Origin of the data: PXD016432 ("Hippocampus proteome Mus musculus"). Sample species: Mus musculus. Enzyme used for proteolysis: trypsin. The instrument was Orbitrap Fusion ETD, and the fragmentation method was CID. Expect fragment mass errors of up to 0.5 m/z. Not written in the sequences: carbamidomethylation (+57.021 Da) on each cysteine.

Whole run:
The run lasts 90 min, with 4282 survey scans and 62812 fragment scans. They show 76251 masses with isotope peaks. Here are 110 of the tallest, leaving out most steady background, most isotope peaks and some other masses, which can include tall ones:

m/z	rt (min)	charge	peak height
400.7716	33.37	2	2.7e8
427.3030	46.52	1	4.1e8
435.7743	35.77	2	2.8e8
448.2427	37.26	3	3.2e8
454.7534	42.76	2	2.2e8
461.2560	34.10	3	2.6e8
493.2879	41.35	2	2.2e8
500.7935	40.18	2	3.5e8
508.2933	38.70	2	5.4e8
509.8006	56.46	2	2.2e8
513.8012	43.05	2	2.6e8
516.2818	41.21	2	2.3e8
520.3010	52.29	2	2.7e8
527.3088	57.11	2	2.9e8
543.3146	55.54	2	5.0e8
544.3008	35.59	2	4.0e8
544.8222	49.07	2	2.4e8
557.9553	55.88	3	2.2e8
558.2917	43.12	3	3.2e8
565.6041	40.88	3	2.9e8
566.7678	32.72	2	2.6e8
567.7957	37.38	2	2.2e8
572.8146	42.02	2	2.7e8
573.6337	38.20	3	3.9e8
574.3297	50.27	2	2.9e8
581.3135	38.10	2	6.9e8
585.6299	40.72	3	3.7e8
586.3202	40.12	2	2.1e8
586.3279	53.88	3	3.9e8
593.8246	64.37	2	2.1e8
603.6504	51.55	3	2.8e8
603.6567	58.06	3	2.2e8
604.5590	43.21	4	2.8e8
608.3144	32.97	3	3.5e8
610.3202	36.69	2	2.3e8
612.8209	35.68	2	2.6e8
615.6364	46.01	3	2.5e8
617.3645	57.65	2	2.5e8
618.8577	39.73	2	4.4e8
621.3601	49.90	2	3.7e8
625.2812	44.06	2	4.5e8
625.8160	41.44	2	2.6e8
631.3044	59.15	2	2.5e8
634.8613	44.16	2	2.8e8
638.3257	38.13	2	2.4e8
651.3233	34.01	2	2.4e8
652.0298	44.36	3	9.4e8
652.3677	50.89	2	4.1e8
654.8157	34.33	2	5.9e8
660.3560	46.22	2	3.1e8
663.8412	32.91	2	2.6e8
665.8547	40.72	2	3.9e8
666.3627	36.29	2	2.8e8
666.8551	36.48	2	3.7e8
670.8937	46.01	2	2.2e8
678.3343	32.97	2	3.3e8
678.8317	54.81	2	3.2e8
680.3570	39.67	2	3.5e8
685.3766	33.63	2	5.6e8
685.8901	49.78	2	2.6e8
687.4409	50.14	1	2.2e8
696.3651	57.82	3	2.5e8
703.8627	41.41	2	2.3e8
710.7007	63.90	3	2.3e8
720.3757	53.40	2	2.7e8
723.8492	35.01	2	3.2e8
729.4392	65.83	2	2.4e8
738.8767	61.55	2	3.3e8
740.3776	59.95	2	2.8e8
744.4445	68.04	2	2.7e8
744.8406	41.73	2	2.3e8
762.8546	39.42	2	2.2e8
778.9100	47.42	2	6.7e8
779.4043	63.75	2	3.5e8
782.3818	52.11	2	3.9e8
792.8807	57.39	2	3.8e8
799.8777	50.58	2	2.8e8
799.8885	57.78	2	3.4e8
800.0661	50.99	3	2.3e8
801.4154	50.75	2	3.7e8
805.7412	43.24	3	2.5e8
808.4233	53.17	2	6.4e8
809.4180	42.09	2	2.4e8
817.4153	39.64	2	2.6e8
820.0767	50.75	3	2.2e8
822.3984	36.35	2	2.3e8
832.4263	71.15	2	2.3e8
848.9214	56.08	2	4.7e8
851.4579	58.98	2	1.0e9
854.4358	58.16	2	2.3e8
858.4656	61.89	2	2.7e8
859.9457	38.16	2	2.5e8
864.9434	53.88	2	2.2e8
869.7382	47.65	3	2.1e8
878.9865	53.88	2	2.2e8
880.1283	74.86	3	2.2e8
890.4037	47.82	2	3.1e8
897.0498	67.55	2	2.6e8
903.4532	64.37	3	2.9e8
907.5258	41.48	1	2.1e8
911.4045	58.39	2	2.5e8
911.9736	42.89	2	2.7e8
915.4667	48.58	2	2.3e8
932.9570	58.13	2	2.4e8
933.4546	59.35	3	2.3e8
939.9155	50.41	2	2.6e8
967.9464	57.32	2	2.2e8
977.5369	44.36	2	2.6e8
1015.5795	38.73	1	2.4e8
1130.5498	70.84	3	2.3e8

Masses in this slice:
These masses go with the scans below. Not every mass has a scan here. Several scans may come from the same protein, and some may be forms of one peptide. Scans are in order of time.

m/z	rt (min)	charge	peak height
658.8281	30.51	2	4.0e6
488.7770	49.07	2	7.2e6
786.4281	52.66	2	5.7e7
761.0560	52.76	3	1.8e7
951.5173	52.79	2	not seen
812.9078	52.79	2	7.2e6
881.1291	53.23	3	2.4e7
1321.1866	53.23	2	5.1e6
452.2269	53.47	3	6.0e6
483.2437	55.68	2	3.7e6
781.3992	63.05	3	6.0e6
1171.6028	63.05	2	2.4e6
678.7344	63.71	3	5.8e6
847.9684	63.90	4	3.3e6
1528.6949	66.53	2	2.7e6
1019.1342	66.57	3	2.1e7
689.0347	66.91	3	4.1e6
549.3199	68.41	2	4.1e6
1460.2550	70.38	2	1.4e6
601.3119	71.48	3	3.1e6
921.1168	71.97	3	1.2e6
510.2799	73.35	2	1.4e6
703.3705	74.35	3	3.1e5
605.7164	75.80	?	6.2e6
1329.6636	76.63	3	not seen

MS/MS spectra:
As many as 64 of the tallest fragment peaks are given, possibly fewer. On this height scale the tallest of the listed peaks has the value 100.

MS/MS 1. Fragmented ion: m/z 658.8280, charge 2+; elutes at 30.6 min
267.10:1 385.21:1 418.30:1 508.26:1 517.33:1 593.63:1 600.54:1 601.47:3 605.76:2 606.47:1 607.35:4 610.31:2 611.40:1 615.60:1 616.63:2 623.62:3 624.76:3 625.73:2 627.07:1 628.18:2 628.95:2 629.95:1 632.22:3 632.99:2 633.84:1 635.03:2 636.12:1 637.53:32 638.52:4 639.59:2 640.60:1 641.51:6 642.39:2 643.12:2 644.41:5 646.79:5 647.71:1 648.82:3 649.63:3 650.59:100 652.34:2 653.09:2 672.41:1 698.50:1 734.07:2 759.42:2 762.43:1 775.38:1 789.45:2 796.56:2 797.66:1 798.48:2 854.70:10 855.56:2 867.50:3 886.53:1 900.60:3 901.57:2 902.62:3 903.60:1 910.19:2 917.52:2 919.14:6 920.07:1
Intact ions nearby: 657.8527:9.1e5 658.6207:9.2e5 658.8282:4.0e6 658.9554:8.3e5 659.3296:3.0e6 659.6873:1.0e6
Suggested sequence: unknown

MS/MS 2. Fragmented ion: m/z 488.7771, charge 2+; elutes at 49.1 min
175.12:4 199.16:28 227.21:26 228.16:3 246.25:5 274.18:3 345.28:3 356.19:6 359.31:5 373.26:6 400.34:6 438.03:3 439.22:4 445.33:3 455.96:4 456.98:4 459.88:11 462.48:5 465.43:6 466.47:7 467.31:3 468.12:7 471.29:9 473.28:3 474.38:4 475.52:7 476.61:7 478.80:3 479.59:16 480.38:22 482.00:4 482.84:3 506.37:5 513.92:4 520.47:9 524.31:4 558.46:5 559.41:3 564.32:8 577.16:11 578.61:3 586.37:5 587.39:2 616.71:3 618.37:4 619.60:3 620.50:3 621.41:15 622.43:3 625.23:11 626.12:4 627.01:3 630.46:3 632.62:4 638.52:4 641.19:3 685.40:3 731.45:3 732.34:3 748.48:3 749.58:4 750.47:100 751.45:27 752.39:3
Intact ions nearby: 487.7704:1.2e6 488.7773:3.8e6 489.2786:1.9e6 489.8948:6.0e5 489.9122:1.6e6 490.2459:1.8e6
Suggested sequence: LIEDFLAR, probability 0.99
Protein: Trafficking protein particle complex subunit 3 (Trappc3, O55013)
Peak identities:
- y1 +R, 175.12
- y2 +A, 246.25
- y3 +L, 359.31
- y4 +F, 506.37
- y5 +D, 621.41
- y6 +E, 750.47
- b2 +LI, 227.21
- b3 +E, 356.19
- b4 +D, 471.29
- b5 +F, 618.37
- b6 +L, 731.45
- a2, 199.16
- prec-H2O++, 479.59
- y5 isotope, 622.43
- y6 isotope, 751.45

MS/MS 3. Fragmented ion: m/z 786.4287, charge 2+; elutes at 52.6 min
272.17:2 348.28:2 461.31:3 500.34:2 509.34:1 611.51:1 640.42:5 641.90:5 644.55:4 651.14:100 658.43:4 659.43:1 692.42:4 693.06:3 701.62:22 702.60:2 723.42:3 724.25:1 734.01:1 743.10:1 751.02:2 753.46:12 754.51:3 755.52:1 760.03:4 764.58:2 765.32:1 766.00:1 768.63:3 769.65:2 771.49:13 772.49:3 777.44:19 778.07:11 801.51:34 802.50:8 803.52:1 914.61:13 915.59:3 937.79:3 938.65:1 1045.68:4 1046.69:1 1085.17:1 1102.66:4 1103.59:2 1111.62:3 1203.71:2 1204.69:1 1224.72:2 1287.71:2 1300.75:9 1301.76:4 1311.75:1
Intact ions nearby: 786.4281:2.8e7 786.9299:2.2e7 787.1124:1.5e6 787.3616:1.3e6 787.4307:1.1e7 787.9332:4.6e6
Suggested sequence: GLTPTGMLPSGVLSGGK, probability 0.99
Protein: Protein phosphatase 3 catalytic subunit alpha (Ppp3ca, P63328)
Peak identities:
- y4, 348.28
- y5 +L, 461.31
- y9, 801.51
- y10 +L, 914.61
- y11 +M, 1045.68
- y12 +G, 1102.66
- y13 +T, 1203.71
- y14 +P, 1300.75
- y14++, 651.14
- y15++ +T, 701.62
- b7, 658.43
- b8 +L, 771.49
- b12, 1111.62
- b13 +L, 1224.72
- b14 +S, 1311.75
- y14-H2O++, 641.90
- y15-H2O++, 692.42
- b7-H2O, 640.42
- b8-H2O, 753.46
- prec-H2O++, 777.44
- b7 isotope, 659.43
- b8-H2O isotope, 754.51
- b8 isotope, 772.49
- y9 isotope, 802.50
- y10 isotope, 915.59
- y11 isotope, 1046.69
- y12 isotope, 1103.59
- y13 isotope, 1204.69
- y14 isotope, 1301.76

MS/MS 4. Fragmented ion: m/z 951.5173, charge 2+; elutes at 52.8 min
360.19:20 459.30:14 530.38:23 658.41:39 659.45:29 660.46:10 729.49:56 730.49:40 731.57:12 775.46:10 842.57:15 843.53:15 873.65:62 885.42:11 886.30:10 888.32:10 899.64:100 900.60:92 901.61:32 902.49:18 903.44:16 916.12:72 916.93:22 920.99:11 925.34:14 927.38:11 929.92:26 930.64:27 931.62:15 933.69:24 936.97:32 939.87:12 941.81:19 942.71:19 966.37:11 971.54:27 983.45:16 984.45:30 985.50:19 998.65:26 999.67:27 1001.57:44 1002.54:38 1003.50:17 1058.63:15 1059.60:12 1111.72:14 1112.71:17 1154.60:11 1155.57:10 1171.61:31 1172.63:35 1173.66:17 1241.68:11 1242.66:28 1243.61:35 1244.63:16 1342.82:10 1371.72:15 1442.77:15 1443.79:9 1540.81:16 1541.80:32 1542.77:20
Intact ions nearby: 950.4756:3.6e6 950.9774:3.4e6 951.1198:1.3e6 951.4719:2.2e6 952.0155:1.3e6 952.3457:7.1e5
Suggested sequence: no confident match

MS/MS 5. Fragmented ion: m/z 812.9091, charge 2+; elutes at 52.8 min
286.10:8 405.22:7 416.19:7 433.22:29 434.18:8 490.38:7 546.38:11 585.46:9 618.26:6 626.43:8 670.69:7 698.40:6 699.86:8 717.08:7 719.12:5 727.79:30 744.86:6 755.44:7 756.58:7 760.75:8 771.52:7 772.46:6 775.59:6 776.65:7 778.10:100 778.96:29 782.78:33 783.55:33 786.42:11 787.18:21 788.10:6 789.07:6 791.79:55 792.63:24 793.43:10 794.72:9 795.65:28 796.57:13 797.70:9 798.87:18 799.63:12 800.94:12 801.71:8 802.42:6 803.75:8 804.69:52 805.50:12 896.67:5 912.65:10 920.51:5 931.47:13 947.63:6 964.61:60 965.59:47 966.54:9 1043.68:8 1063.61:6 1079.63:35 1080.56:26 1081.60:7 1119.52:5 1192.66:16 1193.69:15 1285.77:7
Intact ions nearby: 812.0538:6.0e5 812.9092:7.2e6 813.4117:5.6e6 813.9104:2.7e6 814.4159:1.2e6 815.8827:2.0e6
Suggested sequence: [+43.0058]-QNFIDPLQNLHDK, probability 0.90
Protein: Endophilin-A1 (Sh3gl2, Q62420)
Peak identities:
- y5, 626.43
- y8 +PLQ, 964.61
- y9 +D, 1079.63
- y10 +I, 1192.66
- y12++ +NF, 727.79
- b2 +[+43.0058]-QN, 286.10
- b3 +F, 433.22
- b4 +I, 546.38
- y8-NH3, 947.63
- b3-NH3, 416.19
- a3, 405.22
- b3 isotope, 434.18
- y8 isotope, 965.59
- y9 isotope, 1080.56

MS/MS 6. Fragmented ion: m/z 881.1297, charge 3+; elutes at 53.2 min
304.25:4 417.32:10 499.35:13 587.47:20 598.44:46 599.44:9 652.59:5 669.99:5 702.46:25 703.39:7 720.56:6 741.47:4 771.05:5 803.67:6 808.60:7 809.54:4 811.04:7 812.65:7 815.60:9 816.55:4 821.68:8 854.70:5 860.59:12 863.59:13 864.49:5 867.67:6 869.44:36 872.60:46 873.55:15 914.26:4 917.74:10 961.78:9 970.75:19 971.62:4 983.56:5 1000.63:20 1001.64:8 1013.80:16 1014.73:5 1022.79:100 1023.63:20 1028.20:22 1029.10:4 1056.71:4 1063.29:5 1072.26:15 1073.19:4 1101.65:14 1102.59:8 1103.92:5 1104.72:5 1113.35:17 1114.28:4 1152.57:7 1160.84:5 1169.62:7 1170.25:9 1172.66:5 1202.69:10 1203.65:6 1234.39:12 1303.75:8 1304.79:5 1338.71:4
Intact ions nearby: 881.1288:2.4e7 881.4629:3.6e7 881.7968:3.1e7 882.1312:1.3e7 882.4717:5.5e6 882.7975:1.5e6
Suggested sequence: VDKGVVPLAGTDGETTTQGLDGLLER, probability 0.99
Protein: Fructose-bisphosphate aldolase C (Aldoc, P05063)
Peak identities:
- y2 +ER, 304.25
- y3 +L, 417.32
- y5 +GL, 587.47
- y6 +D, 702.46
- y7 +L, 815.60
- y8 +G, 872.60
- y9 +Q, 1000.63
- y10 +T, 1101.65
- y11 +T, 1202.69
- y12 +T, 1303.75
- y12++, 652.59
- y18++, 917.74
- y20++ +PL, 1022.79
- y21++ +V, 1072.26
- b5, 499.35
- b6 +V, 598.44
- b8 +PL, 808.60
- b12, 1152.57
- b14 +GE, 1338.71
- b14++, 669.99
- b15++ +T, 720.56
- b16++ +T, 771.05
- b17++ +T, 821.68
- b19++ +QG, 914.26
- b20++ +L, 970.75
- b21++ +D, 1028.20
- b22++ +G, 1056.71
- b23++ +L, 1113.35
- b24++ +L, 1169.62
- b25++ +E, 1234.39
- y9-NH3, 983.56
- y20-H2O++, 1013.80
- b20-H2O++, 961.78
- b6 isotope, 599.44
- y6 isotope, 703.39
- b8 isotope, 809.54
- y7 isotope, 816.55
- y8 isotope, 873.55
- y9 isotope, 1001.64
- y10 isotope, 1102.59
- y11 isotope, 1203.65
- y12 isotope, 1304.79

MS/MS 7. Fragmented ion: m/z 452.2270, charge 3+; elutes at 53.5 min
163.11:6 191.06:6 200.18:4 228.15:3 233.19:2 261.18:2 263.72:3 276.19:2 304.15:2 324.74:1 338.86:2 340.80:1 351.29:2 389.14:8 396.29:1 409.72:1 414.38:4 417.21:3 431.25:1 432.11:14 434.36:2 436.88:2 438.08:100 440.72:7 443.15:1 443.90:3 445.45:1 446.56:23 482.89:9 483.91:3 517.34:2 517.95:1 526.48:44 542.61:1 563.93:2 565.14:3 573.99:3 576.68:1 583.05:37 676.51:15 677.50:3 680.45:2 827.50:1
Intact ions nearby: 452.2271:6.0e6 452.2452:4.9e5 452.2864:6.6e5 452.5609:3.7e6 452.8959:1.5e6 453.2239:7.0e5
Suggested sequence: [+43.0058]-FLSHWDHITR, probability 0.85
Protein: Enoyl-CoA hydratase, mitochondrial (Echs1, Q8BH95)
Peak identities:
- y3 +ITR, 389.14
- y4++ +H, 263.72
- y6++ +WD, 414.38
- y7++ +H, 482.89
- y9++ +LS, 583.05
- b1 +[+43.0058]-F, 191.06
- b2 +L, 304.15
- y8-H2O++, 517.34
- a1, 163.11
- y8++ or y4, 526.48
- prec-H2O+++, 446.56

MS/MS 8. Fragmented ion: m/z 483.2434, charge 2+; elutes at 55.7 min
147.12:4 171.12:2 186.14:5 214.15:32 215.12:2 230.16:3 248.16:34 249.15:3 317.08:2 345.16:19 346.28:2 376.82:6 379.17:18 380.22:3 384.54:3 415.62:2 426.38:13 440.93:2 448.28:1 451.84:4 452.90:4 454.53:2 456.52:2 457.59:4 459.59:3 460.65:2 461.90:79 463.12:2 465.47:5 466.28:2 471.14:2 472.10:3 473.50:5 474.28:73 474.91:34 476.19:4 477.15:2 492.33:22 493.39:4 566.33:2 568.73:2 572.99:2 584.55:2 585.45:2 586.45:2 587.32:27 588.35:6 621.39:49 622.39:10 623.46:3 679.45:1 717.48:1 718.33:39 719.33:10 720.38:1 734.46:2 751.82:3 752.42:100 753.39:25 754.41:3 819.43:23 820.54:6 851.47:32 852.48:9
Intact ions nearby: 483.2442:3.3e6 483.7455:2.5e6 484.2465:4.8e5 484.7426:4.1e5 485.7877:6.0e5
Suggested sequence: [+43.0058]-AVMEIMTK, probability 0.90
Protein: Endophilin-A1 (Sh3gl2, Q62420)
Peak identities:
- y1 +K, 147.12
- y2 +T, 248.16
- y3 +M, 379.17
- y4 +I, 492.33
- y5 +E, 621.39
- y6 +M, 752.42
- y6++, 376.82
- y7 +V, 851.47
- y7++, 426.38
- b2 +[+43.0058]-AV, 214.15
- b3 +M, 345.16
- b5 +EI, 587.32
- b6 +M, 718.33
- b7 +T, 819.43
- y2-H2O, 230.16
- a2, 186.14
- y3 isotope, 380.22
- y4 isotope, 493.39
- b5 isotope, 588.35
- y5 isotope, 622.39
- b6 isotope, 719.33
- y6 isotope, 753.39
- b7 isotope, 820.54
- y7 isotope, 852.48

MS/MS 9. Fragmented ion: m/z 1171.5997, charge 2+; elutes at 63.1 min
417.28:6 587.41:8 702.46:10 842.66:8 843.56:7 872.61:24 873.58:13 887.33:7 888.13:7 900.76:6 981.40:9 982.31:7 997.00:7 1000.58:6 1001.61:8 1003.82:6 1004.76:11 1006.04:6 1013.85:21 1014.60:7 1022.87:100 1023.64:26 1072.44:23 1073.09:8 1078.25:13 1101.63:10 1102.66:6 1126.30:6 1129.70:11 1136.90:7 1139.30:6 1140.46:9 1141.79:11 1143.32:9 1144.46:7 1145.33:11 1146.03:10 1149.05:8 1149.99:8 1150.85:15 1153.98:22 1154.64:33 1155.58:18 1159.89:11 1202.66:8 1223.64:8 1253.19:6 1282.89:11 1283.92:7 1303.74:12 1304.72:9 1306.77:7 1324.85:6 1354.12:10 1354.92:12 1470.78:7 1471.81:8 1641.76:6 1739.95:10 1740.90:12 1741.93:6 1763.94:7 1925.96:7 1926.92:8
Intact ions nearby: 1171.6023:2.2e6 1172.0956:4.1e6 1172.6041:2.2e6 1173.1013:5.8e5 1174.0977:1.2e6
Suggested sequence: [+43.0058]-GVVPLAGTDGETTTQGLDGLLER, probability 0.40
Protein: Fructose-bisphosphate aldolase C (Aldoc, P05063), if the peptide is right
Peak identities:
- y3 +LER, 417.28
- y5 +GL, 587.41
- y6 +D, 702.46
- y8 +GL, 872.61
- y9 +Q, 1000.58
- y10 +T, 1101.63
- y11 +T, 1202.66
- y12 +T, 1303.74
- y20++, 1022.87
- y21++ +V, 1072.44
- b12, 1140.46
- b15 +TTQ, 1470.78
- b20, 1925.96
- y14-H2O, 1471.81
- y20-H2O++, 1013.85
- b13-H2O, 1223.64
- b14-H2O, 1324.85
- y8 isotope, 873.58
- y10 isotope, 1102.66
- y12 isotope, 1304.72
- b20 isotope, 1926.92

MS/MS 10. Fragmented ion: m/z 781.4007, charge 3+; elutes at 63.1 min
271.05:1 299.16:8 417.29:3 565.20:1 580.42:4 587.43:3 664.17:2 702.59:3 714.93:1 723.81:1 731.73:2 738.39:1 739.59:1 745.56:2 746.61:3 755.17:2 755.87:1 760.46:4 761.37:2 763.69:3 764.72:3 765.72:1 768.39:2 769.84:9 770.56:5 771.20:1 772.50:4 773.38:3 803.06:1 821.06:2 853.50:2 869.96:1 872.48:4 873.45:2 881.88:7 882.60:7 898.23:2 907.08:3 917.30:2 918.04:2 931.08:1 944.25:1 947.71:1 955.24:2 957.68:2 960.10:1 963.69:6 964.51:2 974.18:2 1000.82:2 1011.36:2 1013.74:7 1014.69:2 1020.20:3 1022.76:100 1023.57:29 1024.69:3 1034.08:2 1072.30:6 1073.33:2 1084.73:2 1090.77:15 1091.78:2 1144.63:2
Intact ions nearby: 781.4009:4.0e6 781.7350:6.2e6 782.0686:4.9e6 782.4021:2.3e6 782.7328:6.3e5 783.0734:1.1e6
Against scan 6, this peptide measures about 299.19 Da lighter. Shared peaks include scan 6's y3, y5, y8, y20++ and y21++. Moved by the same mass, divided by the ion's charge: scan 6's b6 to 299.16 (b3 here), b22++ to 907.08 (b19++ here), b23++ to 963.69 (b20++ here), b24++ to 1020.20 (b21++ here).
Suggested sequence: [+43.0058]-GVVPLAGTDGETTTQGLDGLLER, probability 0.85
Protein: Fructose-bisphosphate aldolase C (Aldoc, P05063)
Peak identities:
- y3 +LER, 417.29
- y5 +GL, 587.43
- y8 +GLD, 872.48
- y17++, 881.88
- y19++ +LA, 974.18
- y20++ +P, 1022.76
- y21++ +V, 1072.30
- b3 +[+43.0058]-GVV, 299.16
- b6 +PLA, 580.42
- b19++, 907.08
- b20++ +L, 963.69
- b21++ +L, 1020.20
- y20-H2O++, 1013.74
- y8 isotope, 873.45

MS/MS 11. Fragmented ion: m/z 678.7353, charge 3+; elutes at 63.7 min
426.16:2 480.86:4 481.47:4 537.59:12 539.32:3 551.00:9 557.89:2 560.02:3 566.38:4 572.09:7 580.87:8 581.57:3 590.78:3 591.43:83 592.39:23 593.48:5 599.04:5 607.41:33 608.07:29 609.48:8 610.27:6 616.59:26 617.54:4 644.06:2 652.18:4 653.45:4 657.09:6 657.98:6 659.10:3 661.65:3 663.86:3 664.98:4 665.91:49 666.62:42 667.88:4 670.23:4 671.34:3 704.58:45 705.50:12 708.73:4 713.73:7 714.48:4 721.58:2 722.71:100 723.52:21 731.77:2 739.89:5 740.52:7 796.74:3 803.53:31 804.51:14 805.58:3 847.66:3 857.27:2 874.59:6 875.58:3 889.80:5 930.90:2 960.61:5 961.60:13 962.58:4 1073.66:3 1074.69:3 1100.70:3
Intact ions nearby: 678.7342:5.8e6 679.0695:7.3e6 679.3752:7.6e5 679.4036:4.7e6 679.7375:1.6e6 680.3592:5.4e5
Suggested sequence: VLGHVNNILISAVLPTAFR, probability 0.99
Protein: Ganglioside-induced differentiation-associated protein 1 (Gdap1, O88741)
Peak identities:
- y5, 591.43
- y6 +L, 704.58
- y7 +V, 803.53
- y8 +A, 874.59
- y9 +S, 961.60
- y10 +I, 1074.69
- b8, 847.66
- b9 +L, 960.61
- b9++, 480.86
- b10 +I, 1073.66
- b10++, 537.59
- b11++ +S, 580.87
- b12++ +A, 616.59
- b13++ +V, 665.91
- b14++ +L, 722.71
- y5 isotope, 592.39
- y6 isotope, 705.50
- y7 isotope, 804.51
- y8 isotope, 875.58
- y9 isotope, 962.58

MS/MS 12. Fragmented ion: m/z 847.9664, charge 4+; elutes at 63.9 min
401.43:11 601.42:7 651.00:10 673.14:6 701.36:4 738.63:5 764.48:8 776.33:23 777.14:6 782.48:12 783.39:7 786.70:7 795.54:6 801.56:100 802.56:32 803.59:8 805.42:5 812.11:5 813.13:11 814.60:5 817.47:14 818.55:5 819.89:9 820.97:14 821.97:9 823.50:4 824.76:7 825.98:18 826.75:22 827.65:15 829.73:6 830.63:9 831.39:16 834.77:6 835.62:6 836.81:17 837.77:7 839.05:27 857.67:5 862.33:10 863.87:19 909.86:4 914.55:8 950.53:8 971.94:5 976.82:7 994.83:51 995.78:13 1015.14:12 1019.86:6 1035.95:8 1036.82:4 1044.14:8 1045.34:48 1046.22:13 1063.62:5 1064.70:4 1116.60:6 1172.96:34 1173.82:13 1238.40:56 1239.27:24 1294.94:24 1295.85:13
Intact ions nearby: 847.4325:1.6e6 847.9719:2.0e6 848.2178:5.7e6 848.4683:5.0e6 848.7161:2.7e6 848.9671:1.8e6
Against scan 3, this peptide measures about 1816.99 Da heavier. Recurring here: that scan's y9, y10, y14++ and y15++.
Suggested sequence: VFSVLREESESVLTLKGLTPTGMLPSGVLSGGK, probability 0.90
Protein: Protein phosphatase 3 catalytic subunit alpha (Ppp3ca, P63328)
Peak identities:
- y9, 801.56
- y9++, 401.43
- y10 +L, 914.55
- y14++, 651.00
- y15++ +T, 701.36
- y17++ +GL, 786.70
- y22++, 1063.62
- b7, 831.39
- b18++, 994.83
- b22++, 1172.96
- b23++ +M, 1238.40
- b23+++, 825.98
- b24++ +L, 1294.94
- y11 or b19++, 1045.34
- y9 isotope, 802.56

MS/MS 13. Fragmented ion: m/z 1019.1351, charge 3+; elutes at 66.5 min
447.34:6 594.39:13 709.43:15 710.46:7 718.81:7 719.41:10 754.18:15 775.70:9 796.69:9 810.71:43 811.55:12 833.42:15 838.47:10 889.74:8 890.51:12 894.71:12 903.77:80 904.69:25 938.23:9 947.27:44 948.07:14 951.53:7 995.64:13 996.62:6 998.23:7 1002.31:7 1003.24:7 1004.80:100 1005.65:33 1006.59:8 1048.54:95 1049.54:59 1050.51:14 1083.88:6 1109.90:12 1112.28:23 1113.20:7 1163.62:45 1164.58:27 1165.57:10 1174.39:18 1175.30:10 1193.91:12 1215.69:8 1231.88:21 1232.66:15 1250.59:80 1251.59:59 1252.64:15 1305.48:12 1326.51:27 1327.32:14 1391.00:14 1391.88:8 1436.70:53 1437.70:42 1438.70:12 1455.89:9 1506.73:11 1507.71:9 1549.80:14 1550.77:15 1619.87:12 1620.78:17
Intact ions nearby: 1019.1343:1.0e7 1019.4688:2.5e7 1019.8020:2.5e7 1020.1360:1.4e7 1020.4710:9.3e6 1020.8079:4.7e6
Suggested sequence: FKEPPAYGPMCDILWSDPLEDFGNEK, probability 0.99
Protein: Protein phosphatase 3 catalytic subunit alpha (Ppp3ca, P63328)
Peak identities:
- y4, 447.34
- y5 +F, 594.39
- y6 +D, 709.43
- y7 +E, 838.47
- y8 +L, 951.53
- y9 +P, 1048.54
- y10 +D, 1163.62
- y11 +S, 1250.59
- y12 +W, 1436.70
- y12++, 718.81
- y13 +L, 1549.80
- y13++, 775.70
- y15++ +DI, 889.74
- y18++ +PMC, 1083.88
- y19++ +G, 1112.28
- y20++ +Y, 1193.91
- y23++ +PPA, 1326.51
- b7, 833.42
- b8 +G, 890.51
- b13, 1506.73
- b13++, 754.18
- b14 +L, 1619.87
- b14++, 810.71
- b15++ +W, 903.77
- b16++ +S, 947.27
- b17++ +D, 1004.80
- b19++ +PL, 1109.90
- b20++ +E, 1174.39
- b21++ +D, 1231.88
- b22++ +F, 1305.48
- b15-H2O++, 894.71
- b16-H2O++, 938.23
- b17-H2O++, 995.64
- y24++ or b24++, 1391.00
- y6 isotope, 710.46
- y9 isotope, 1049.54
- y10 isotope, 1164.58
- y11 isotope, 1251.59
- y12 isotope, 1437.70
- b13 isotope, 1507.71
- y13 isotope, 1550.77

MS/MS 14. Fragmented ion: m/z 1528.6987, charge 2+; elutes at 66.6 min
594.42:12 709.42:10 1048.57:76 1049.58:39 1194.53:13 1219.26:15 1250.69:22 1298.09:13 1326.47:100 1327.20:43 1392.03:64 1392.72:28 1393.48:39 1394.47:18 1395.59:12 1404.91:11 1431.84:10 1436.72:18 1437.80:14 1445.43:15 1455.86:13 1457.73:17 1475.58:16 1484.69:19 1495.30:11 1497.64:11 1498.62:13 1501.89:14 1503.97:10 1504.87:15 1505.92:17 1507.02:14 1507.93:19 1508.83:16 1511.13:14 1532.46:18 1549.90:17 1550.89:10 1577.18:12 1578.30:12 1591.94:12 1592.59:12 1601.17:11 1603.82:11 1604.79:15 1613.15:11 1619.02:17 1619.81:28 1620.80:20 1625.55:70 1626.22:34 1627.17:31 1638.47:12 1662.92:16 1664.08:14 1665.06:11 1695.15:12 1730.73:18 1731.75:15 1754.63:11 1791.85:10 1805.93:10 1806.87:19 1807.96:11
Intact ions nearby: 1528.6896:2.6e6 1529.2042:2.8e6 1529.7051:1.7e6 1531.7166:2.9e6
Suggested sequence: FKEPPAYGPMCDILWSDPLEDFGNEK at M+1, probability 0.90
Protein: Protein phosphatase 3 catalytic subunit alpha (Ppp3ca, P63328)
Peak identities:
- y5, 594.42
- y6 +D, 709.42
- y9 +PLE, 1048.57
- y12 +WSD, 1436.72
- y13 +L, 1549.90
- y14 +I, 1662.92
- y23++, 1326.47
- b12, 1393.48
- b14 +IL, 1619.81
- b15 +W, 1805.93
- y11 or a11, 1250.69
- y9 isotope, 1049.58
- b12 isotope, 1394.47
- y12 isotope, 1437.80
- y13 isotope, 1550.89
- b14 isotope, 1620.80
- y14 isotope, 1664.08

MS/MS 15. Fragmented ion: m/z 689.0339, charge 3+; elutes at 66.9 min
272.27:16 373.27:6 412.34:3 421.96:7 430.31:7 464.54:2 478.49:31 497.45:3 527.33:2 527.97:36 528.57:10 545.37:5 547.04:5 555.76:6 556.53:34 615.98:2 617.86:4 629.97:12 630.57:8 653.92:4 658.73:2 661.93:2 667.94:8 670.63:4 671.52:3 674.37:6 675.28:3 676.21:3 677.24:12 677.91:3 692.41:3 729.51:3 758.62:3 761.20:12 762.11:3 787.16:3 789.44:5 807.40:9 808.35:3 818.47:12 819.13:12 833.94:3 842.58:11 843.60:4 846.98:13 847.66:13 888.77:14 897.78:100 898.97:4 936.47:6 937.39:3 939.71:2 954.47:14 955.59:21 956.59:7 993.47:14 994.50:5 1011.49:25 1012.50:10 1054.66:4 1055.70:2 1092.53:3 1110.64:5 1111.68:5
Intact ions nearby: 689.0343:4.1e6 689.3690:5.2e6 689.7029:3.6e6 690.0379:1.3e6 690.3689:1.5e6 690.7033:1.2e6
Suggested sequence: RPFGISALIVGFDFDGTPR, probability 0.99
Protein: Proteasome subunit alpha type-7 (Psma7, Q9Z2U0)
Peak identities:
- y2 +PR, 272.27
- y4 +GT, 430.31
- y5 +D, 545.37
- y6 +F, 692.41
- y7 +D, 807.40
- y8 +F, 954.47
- y9 +G, 1011.49
- y10 +V, 1110.64
- y10++, 555.76
- b7, 729.51
- b8 +L, 842.58
- b9 +I, 955.59
- b9++, 478.49
- b10 +V, 1054.66
- b10++, 527.97
- b11 +G, 1111.68
- b11++, 556.53
- b12++ +F, 629.97
- b14++ +DF, 761.20
- b15++ +D, 818.47
- b16++ +G, 846.98
- b17++ +T, 897.78
- y4-H2O, 412.34
- y5-H2O, 527.33
- y6-H2O, 674.37
- y7-H2O, 789.44
- y8-H2O, 936.47
- y9-H2O, 993.47
- y10-H2O, 1092.53
- b17-H2O++, 888.77
- y6-H2O isotope, 675.28
- y7 isotope, 808.35
- b8 isotope, 843.60
- y8-H2O isotope, 937.39
- b9 isotope, 956.59
- y9 isotope, 1012.50
- b10 isotope, 1055.70

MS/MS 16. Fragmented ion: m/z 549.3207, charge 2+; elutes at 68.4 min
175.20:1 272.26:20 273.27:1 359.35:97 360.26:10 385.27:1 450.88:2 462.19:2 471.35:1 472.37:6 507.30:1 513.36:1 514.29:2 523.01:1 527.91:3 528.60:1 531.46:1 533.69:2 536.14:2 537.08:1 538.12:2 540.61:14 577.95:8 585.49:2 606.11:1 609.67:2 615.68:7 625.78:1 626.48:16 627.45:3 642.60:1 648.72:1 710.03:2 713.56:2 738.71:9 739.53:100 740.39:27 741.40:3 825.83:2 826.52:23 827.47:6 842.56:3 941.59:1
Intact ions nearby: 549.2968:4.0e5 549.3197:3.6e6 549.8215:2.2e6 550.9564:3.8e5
Suggested sequence: SVPTLIAGSPR, probability 0.15; or IEDILKNPR, probability 0.10
More than one sequence is compatible with the scan.
Protein: Zonadhesin (Zan, O88799), if the peptide is right
Peak identities (top candidate):
- y2 +PR, 272.26
- y3 +S, 359.35
- b8, 739.53
- b9 +S, 826.52
- prec-H2O++, 540.61
- y3 isotope, 360.26
- b8 isotope, 740.39
- b9 isotope, 827.47

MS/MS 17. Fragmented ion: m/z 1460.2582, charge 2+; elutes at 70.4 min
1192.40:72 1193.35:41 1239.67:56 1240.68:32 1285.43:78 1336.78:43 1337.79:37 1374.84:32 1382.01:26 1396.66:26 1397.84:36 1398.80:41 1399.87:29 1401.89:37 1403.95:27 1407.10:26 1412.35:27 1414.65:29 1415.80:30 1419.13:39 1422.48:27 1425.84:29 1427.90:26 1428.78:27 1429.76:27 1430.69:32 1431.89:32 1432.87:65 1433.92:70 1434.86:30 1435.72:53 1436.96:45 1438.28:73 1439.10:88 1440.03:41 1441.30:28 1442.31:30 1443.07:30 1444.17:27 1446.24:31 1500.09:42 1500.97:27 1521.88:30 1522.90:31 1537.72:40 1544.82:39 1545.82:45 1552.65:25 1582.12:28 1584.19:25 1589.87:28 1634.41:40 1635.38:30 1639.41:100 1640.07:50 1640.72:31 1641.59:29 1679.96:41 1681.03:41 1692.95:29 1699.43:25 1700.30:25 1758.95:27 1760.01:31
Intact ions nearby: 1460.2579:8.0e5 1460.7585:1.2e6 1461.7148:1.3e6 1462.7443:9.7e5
Suggested sequence: KSQTTGFPSLITIFSAPNYLDVYNNK at M+1, probability 0.60
Protein: Protein phosphatase 3 catalytic subunit alpha (Ppp3ca, P63328) (or a close relative), if the peptide is right
Peak identities:
- y10, 1239.67
- y12 +SA, 1397.84
- y13 +F, 1544.82
- y15 +TI, 1758.95
- b13, 1374.84
- b14 +F, 1521.88
- b16 +SA, 1679.96
- y10 isotope, 1240.68
- b14 isotope, 1522.90
- y13 isotope, 1545.82
- b16 isotope, 1681.03
- y15 isotope, 1760.01

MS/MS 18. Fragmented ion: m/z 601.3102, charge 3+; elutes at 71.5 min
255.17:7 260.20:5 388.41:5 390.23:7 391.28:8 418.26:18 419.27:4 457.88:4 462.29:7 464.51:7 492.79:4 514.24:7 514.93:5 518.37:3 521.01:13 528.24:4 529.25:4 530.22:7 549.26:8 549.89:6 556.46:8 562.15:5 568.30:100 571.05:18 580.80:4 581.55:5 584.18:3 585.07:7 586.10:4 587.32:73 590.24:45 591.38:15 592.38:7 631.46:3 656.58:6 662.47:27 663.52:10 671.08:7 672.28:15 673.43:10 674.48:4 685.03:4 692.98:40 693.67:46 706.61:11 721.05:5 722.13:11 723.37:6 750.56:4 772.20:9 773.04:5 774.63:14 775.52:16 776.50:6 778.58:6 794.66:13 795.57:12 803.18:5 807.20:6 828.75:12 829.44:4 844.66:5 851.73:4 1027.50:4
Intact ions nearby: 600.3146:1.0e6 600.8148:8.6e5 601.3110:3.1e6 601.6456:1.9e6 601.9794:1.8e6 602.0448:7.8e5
Suggested sequence: [+43.0058]-GPGYPQAEALLAEAMLK, probability 0.80
Protein: Endophilin-A1 (Sh3gl2, Q62420), if the peptide is right
Peak identities:
- y2 +LK, 260.20
- y3 +M, 391.28
- y4 +A, 462.29
- y5 +E, 591.38
- y6 +A, 662.47
- y7 +L, 775.52
- y13++, 692.98
- y14++ +Y, 774.63
- y15++ +G, 803.18
- b3 +[+43.0058]-GPG, 255.17
- b4 +Y, 418.26
- b9++, 457.88
- b10 +L, 1027.50
- b11++ +L, 571.05
- b14++ +AEA, 706.61
- b15++ +M, 772.20
- b16++ +L, 828.75
- b4 isotope, 419.27
- y5 isotope, 592.38
- y6 isotope, 663.52
- y7 isotope, 776.50

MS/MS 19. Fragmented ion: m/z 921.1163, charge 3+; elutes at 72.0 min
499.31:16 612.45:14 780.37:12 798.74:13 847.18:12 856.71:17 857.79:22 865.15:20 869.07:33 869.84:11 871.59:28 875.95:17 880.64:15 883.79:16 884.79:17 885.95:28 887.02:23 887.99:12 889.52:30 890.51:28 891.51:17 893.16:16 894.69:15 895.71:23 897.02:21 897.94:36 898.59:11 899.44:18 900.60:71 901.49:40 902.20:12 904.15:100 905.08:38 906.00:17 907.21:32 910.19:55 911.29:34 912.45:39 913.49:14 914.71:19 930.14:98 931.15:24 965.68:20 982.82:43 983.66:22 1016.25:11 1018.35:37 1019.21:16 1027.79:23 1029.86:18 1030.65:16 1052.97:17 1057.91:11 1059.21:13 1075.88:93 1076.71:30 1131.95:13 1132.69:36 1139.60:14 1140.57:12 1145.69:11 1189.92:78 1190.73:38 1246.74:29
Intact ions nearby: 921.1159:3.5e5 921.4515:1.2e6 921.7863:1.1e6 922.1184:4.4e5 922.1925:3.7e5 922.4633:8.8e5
Suggested sequence: [+43.0058]-NLLDIDAPVTVCGDIHGQFFDLMK, probability 0.35
Protein: Protein phosphatase 3 catalytic subunit alpha (Ppp3ca, P63328), if the peptide is right
Peak identities:
- y15++, 884.79
- y17++ +PV, 982.82
- y18++ +A, 1018.35
- y19++ +D, 1075.88
- y20++ +I, 1131.95
- y21++ +D, 1189.92
- y23+++ +LL, 869.07
- b4, 499.31
- b5 +I, 612.45
- b7-H2O, 780.37

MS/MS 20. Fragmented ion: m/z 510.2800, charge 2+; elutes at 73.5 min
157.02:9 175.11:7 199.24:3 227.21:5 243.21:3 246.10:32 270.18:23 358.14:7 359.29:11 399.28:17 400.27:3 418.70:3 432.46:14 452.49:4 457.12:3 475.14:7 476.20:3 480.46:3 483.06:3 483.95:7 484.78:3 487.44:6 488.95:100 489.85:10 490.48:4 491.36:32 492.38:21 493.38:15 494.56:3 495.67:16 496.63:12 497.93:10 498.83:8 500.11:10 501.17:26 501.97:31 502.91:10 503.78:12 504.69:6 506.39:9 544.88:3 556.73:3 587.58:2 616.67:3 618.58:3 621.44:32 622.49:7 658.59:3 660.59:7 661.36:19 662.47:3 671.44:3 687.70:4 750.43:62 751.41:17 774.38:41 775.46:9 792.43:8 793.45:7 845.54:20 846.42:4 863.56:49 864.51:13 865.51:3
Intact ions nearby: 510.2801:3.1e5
Relative to scan 2, this peptide measures about 43.01 Da heavier. Shared peaks include that scan's y1, y2, y3, y4, y5 and y6. Moved by the same mass: that scan's b2 to 270.18, b3 to 399.28, b5 to 661.36, b6 to 774.38.
Suggested sequence: [+43.0058]-LIEDFLAR, probability 0.90
Protein: Trafficking protein particle complex subunit 3 (Trappc3, O55013)
Peak identities:
- y1 +R, 175.11
- y2 +A, 246.10
- y3 +L, 359.29
- y4 +F, 506.39
- y5 +D, 621.44
- y6 +E, 750.43
- y7 +I, 863.56
- y7++, 432.46
- b1 +[+43.0058]-L, 157.02
- b2 +I, 270.18
- b3 +E, 399.28
- b5 +DF, 661.36
- b6 +L, 774.38
- b7 +A, 845.54
- prec-H2O++, 501.17
- b3 isotope, 400.27
- y5 isotope, 622.49
- b5 isotope, 662.47
- y6 isotope, 751.41
- b6 isotope, 775.46
- y7 isotope, 864.51

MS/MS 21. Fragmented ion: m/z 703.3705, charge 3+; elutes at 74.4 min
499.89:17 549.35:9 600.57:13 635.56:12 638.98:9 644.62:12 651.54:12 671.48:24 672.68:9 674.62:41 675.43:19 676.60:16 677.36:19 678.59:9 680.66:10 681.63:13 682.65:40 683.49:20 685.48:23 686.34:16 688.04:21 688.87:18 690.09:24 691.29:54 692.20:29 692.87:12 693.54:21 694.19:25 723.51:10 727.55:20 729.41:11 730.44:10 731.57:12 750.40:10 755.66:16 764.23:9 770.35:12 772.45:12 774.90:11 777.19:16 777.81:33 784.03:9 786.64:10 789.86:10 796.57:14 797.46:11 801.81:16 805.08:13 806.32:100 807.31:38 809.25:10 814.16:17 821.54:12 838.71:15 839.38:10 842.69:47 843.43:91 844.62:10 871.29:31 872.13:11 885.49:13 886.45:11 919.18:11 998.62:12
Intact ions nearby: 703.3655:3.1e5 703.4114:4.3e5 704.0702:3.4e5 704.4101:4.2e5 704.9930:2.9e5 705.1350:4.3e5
Suggested sequence: [+43.0058]-RPFGISALIVGFDFDGTPR, probability 0.35
Protein: Proteasome subunit alpha type-7 (Psma7, Q9Z2U0), if the peptide is right
Peak identities:
- b7, 772.45
- b8 +L, 885.49
- b9 +I, 998.62
- b9++, 499.89
- b10++ +V, 549.35
- b12++ +GF, 651.54
- b17++, 919.18

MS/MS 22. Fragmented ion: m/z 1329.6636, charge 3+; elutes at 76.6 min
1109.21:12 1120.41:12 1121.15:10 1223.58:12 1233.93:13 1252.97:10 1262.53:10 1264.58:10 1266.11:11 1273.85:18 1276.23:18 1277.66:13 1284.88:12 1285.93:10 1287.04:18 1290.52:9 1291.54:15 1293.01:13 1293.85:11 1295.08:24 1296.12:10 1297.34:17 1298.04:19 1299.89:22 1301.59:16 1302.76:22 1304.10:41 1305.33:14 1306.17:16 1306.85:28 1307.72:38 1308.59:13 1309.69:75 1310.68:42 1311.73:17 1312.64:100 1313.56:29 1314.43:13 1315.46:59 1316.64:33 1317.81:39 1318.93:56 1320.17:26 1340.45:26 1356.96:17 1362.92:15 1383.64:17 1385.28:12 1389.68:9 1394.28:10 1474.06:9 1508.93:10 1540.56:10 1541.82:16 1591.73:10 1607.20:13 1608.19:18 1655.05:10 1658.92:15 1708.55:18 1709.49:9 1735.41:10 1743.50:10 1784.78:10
Suggested sequence: LNSAGEVPVLVHGEN[+0.9840]IICEATQIIDYLEQTFLDER, probability 0.25; or LNSAGEVPVLVHGENIICEATQ[+0.9840]IIDYLEQTFLDER, probability 0.15
Same sequence; the site is what is uncertain.
Protein: Ganglioside-induced differentiation-associated protein 1 (Gdap1, O88741), if the peptide is right
Peak identities (top candidate):
- y12, 1541.82
- y28++, 1658.92
- y29++ +V, 1708.55
- b23++, 1223.58
- b28++, 1540.56
- b30++ or y13, 1655.05

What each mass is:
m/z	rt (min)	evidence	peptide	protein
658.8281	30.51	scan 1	unlabelled	-
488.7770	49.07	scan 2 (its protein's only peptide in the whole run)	LIEDFLAR	Trappc3 (rests on one peptide)
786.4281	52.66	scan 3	GLTPTGMLPSGVLSGGK	Ppp3ca
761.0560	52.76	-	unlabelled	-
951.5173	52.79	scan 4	unlabelled	-
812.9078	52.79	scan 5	[+43.0058]-QNFIDPLQNLHDK	Sh3gl2
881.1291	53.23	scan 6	VDKGVVPLAGTDGETTTQGLDGLLER	Aldoc
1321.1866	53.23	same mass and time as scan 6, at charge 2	VDKGVVPLAGTDGETTTQGLDGLLER	Aldoc
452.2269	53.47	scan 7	[+43.0058]-FLSHWDHITR	Echs1
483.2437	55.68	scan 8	[+43.0058]-AVMEIMTK	Sh3gl2
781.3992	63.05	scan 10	[+43.0058]-GVVPLAGTDGETTTQGLDGLLER	Aldoc
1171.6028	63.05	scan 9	[+43.0058]-GVVPLAGTDGETTTQGLDGLLER (only a guess)	Aldoc, if the peptide is right
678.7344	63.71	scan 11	VLGHVNNILISAVLPTAFR	Gdap1
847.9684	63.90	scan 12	VFSVLREESESVLTLKGLTPTGMLPSGVLSGGK	Ppp3ca
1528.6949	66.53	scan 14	FKEPPAYGPMCDILWSDPLEDFGNEK at M+1	Ppp3ca
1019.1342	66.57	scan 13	FKEPPAYGPMCDILWSDPLEDFGNEK	Ppp3ca
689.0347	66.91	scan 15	RPFGISALIVGFDFDGTPR	Psma7
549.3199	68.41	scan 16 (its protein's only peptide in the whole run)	SVPTLIAGSPR (only a guess)	Zan, if the peptide is right (rests on one peptide)
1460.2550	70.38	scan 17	KSQTTGFPSLITIFSAPNYLDVYNNK at M+1 (uncertain)	Ppp3ca (or a close relative), if the peptide is right
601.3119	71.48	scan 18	[+43.0058]-GPGYPQAEALLAEAMLK (uncertain)	Sh3gl2, if the peptide is right
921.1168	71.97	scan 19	[+43.0058]-NLLDIDAPVTVCGDIHGQFFDLMK (only a guess)	Ppp3ca, if the peptide is right
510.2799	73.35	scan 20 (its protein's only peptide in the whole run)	[+43.0058]-LIEDFLAR	Trappc3 (rests on one peptide)
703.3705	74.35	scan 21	[+43.0058]-RPFGISALIVGFDFDGTPR (only a guess)	Psma7, if the peptide is right
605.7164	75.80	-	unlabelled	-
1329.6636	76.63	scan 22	LNSAGEVPVLVHGEN[+0.9840]IICEATQIIDYLEQTFLDER (only a guess)	Gdap1, if the peptide is right

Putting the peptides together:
- Scans 3, 12, 13 and 14: 3 peptides of Protein phosphatase 3 catalytic subunit alpha (Ppp3ca, P63328). These scans cover residues 218-243 and 409-441 of its 521 residues. Scans 17 and 19 may belong here too.
- Scans 5 and 8: 2 peptides of Endophilin-A1 (Sh3gl2, Q62420). These scans cover residues 46-53 and 137-149 of its 352 residues. Scan 18 may belong here too.
- Scans 6 and 10: 2 peptides of Fructose-bisphosphate aldolase C (Aldoc, P05063). These scans cover residues 109-134 of its 363 residues. Scan 9 may belong here too.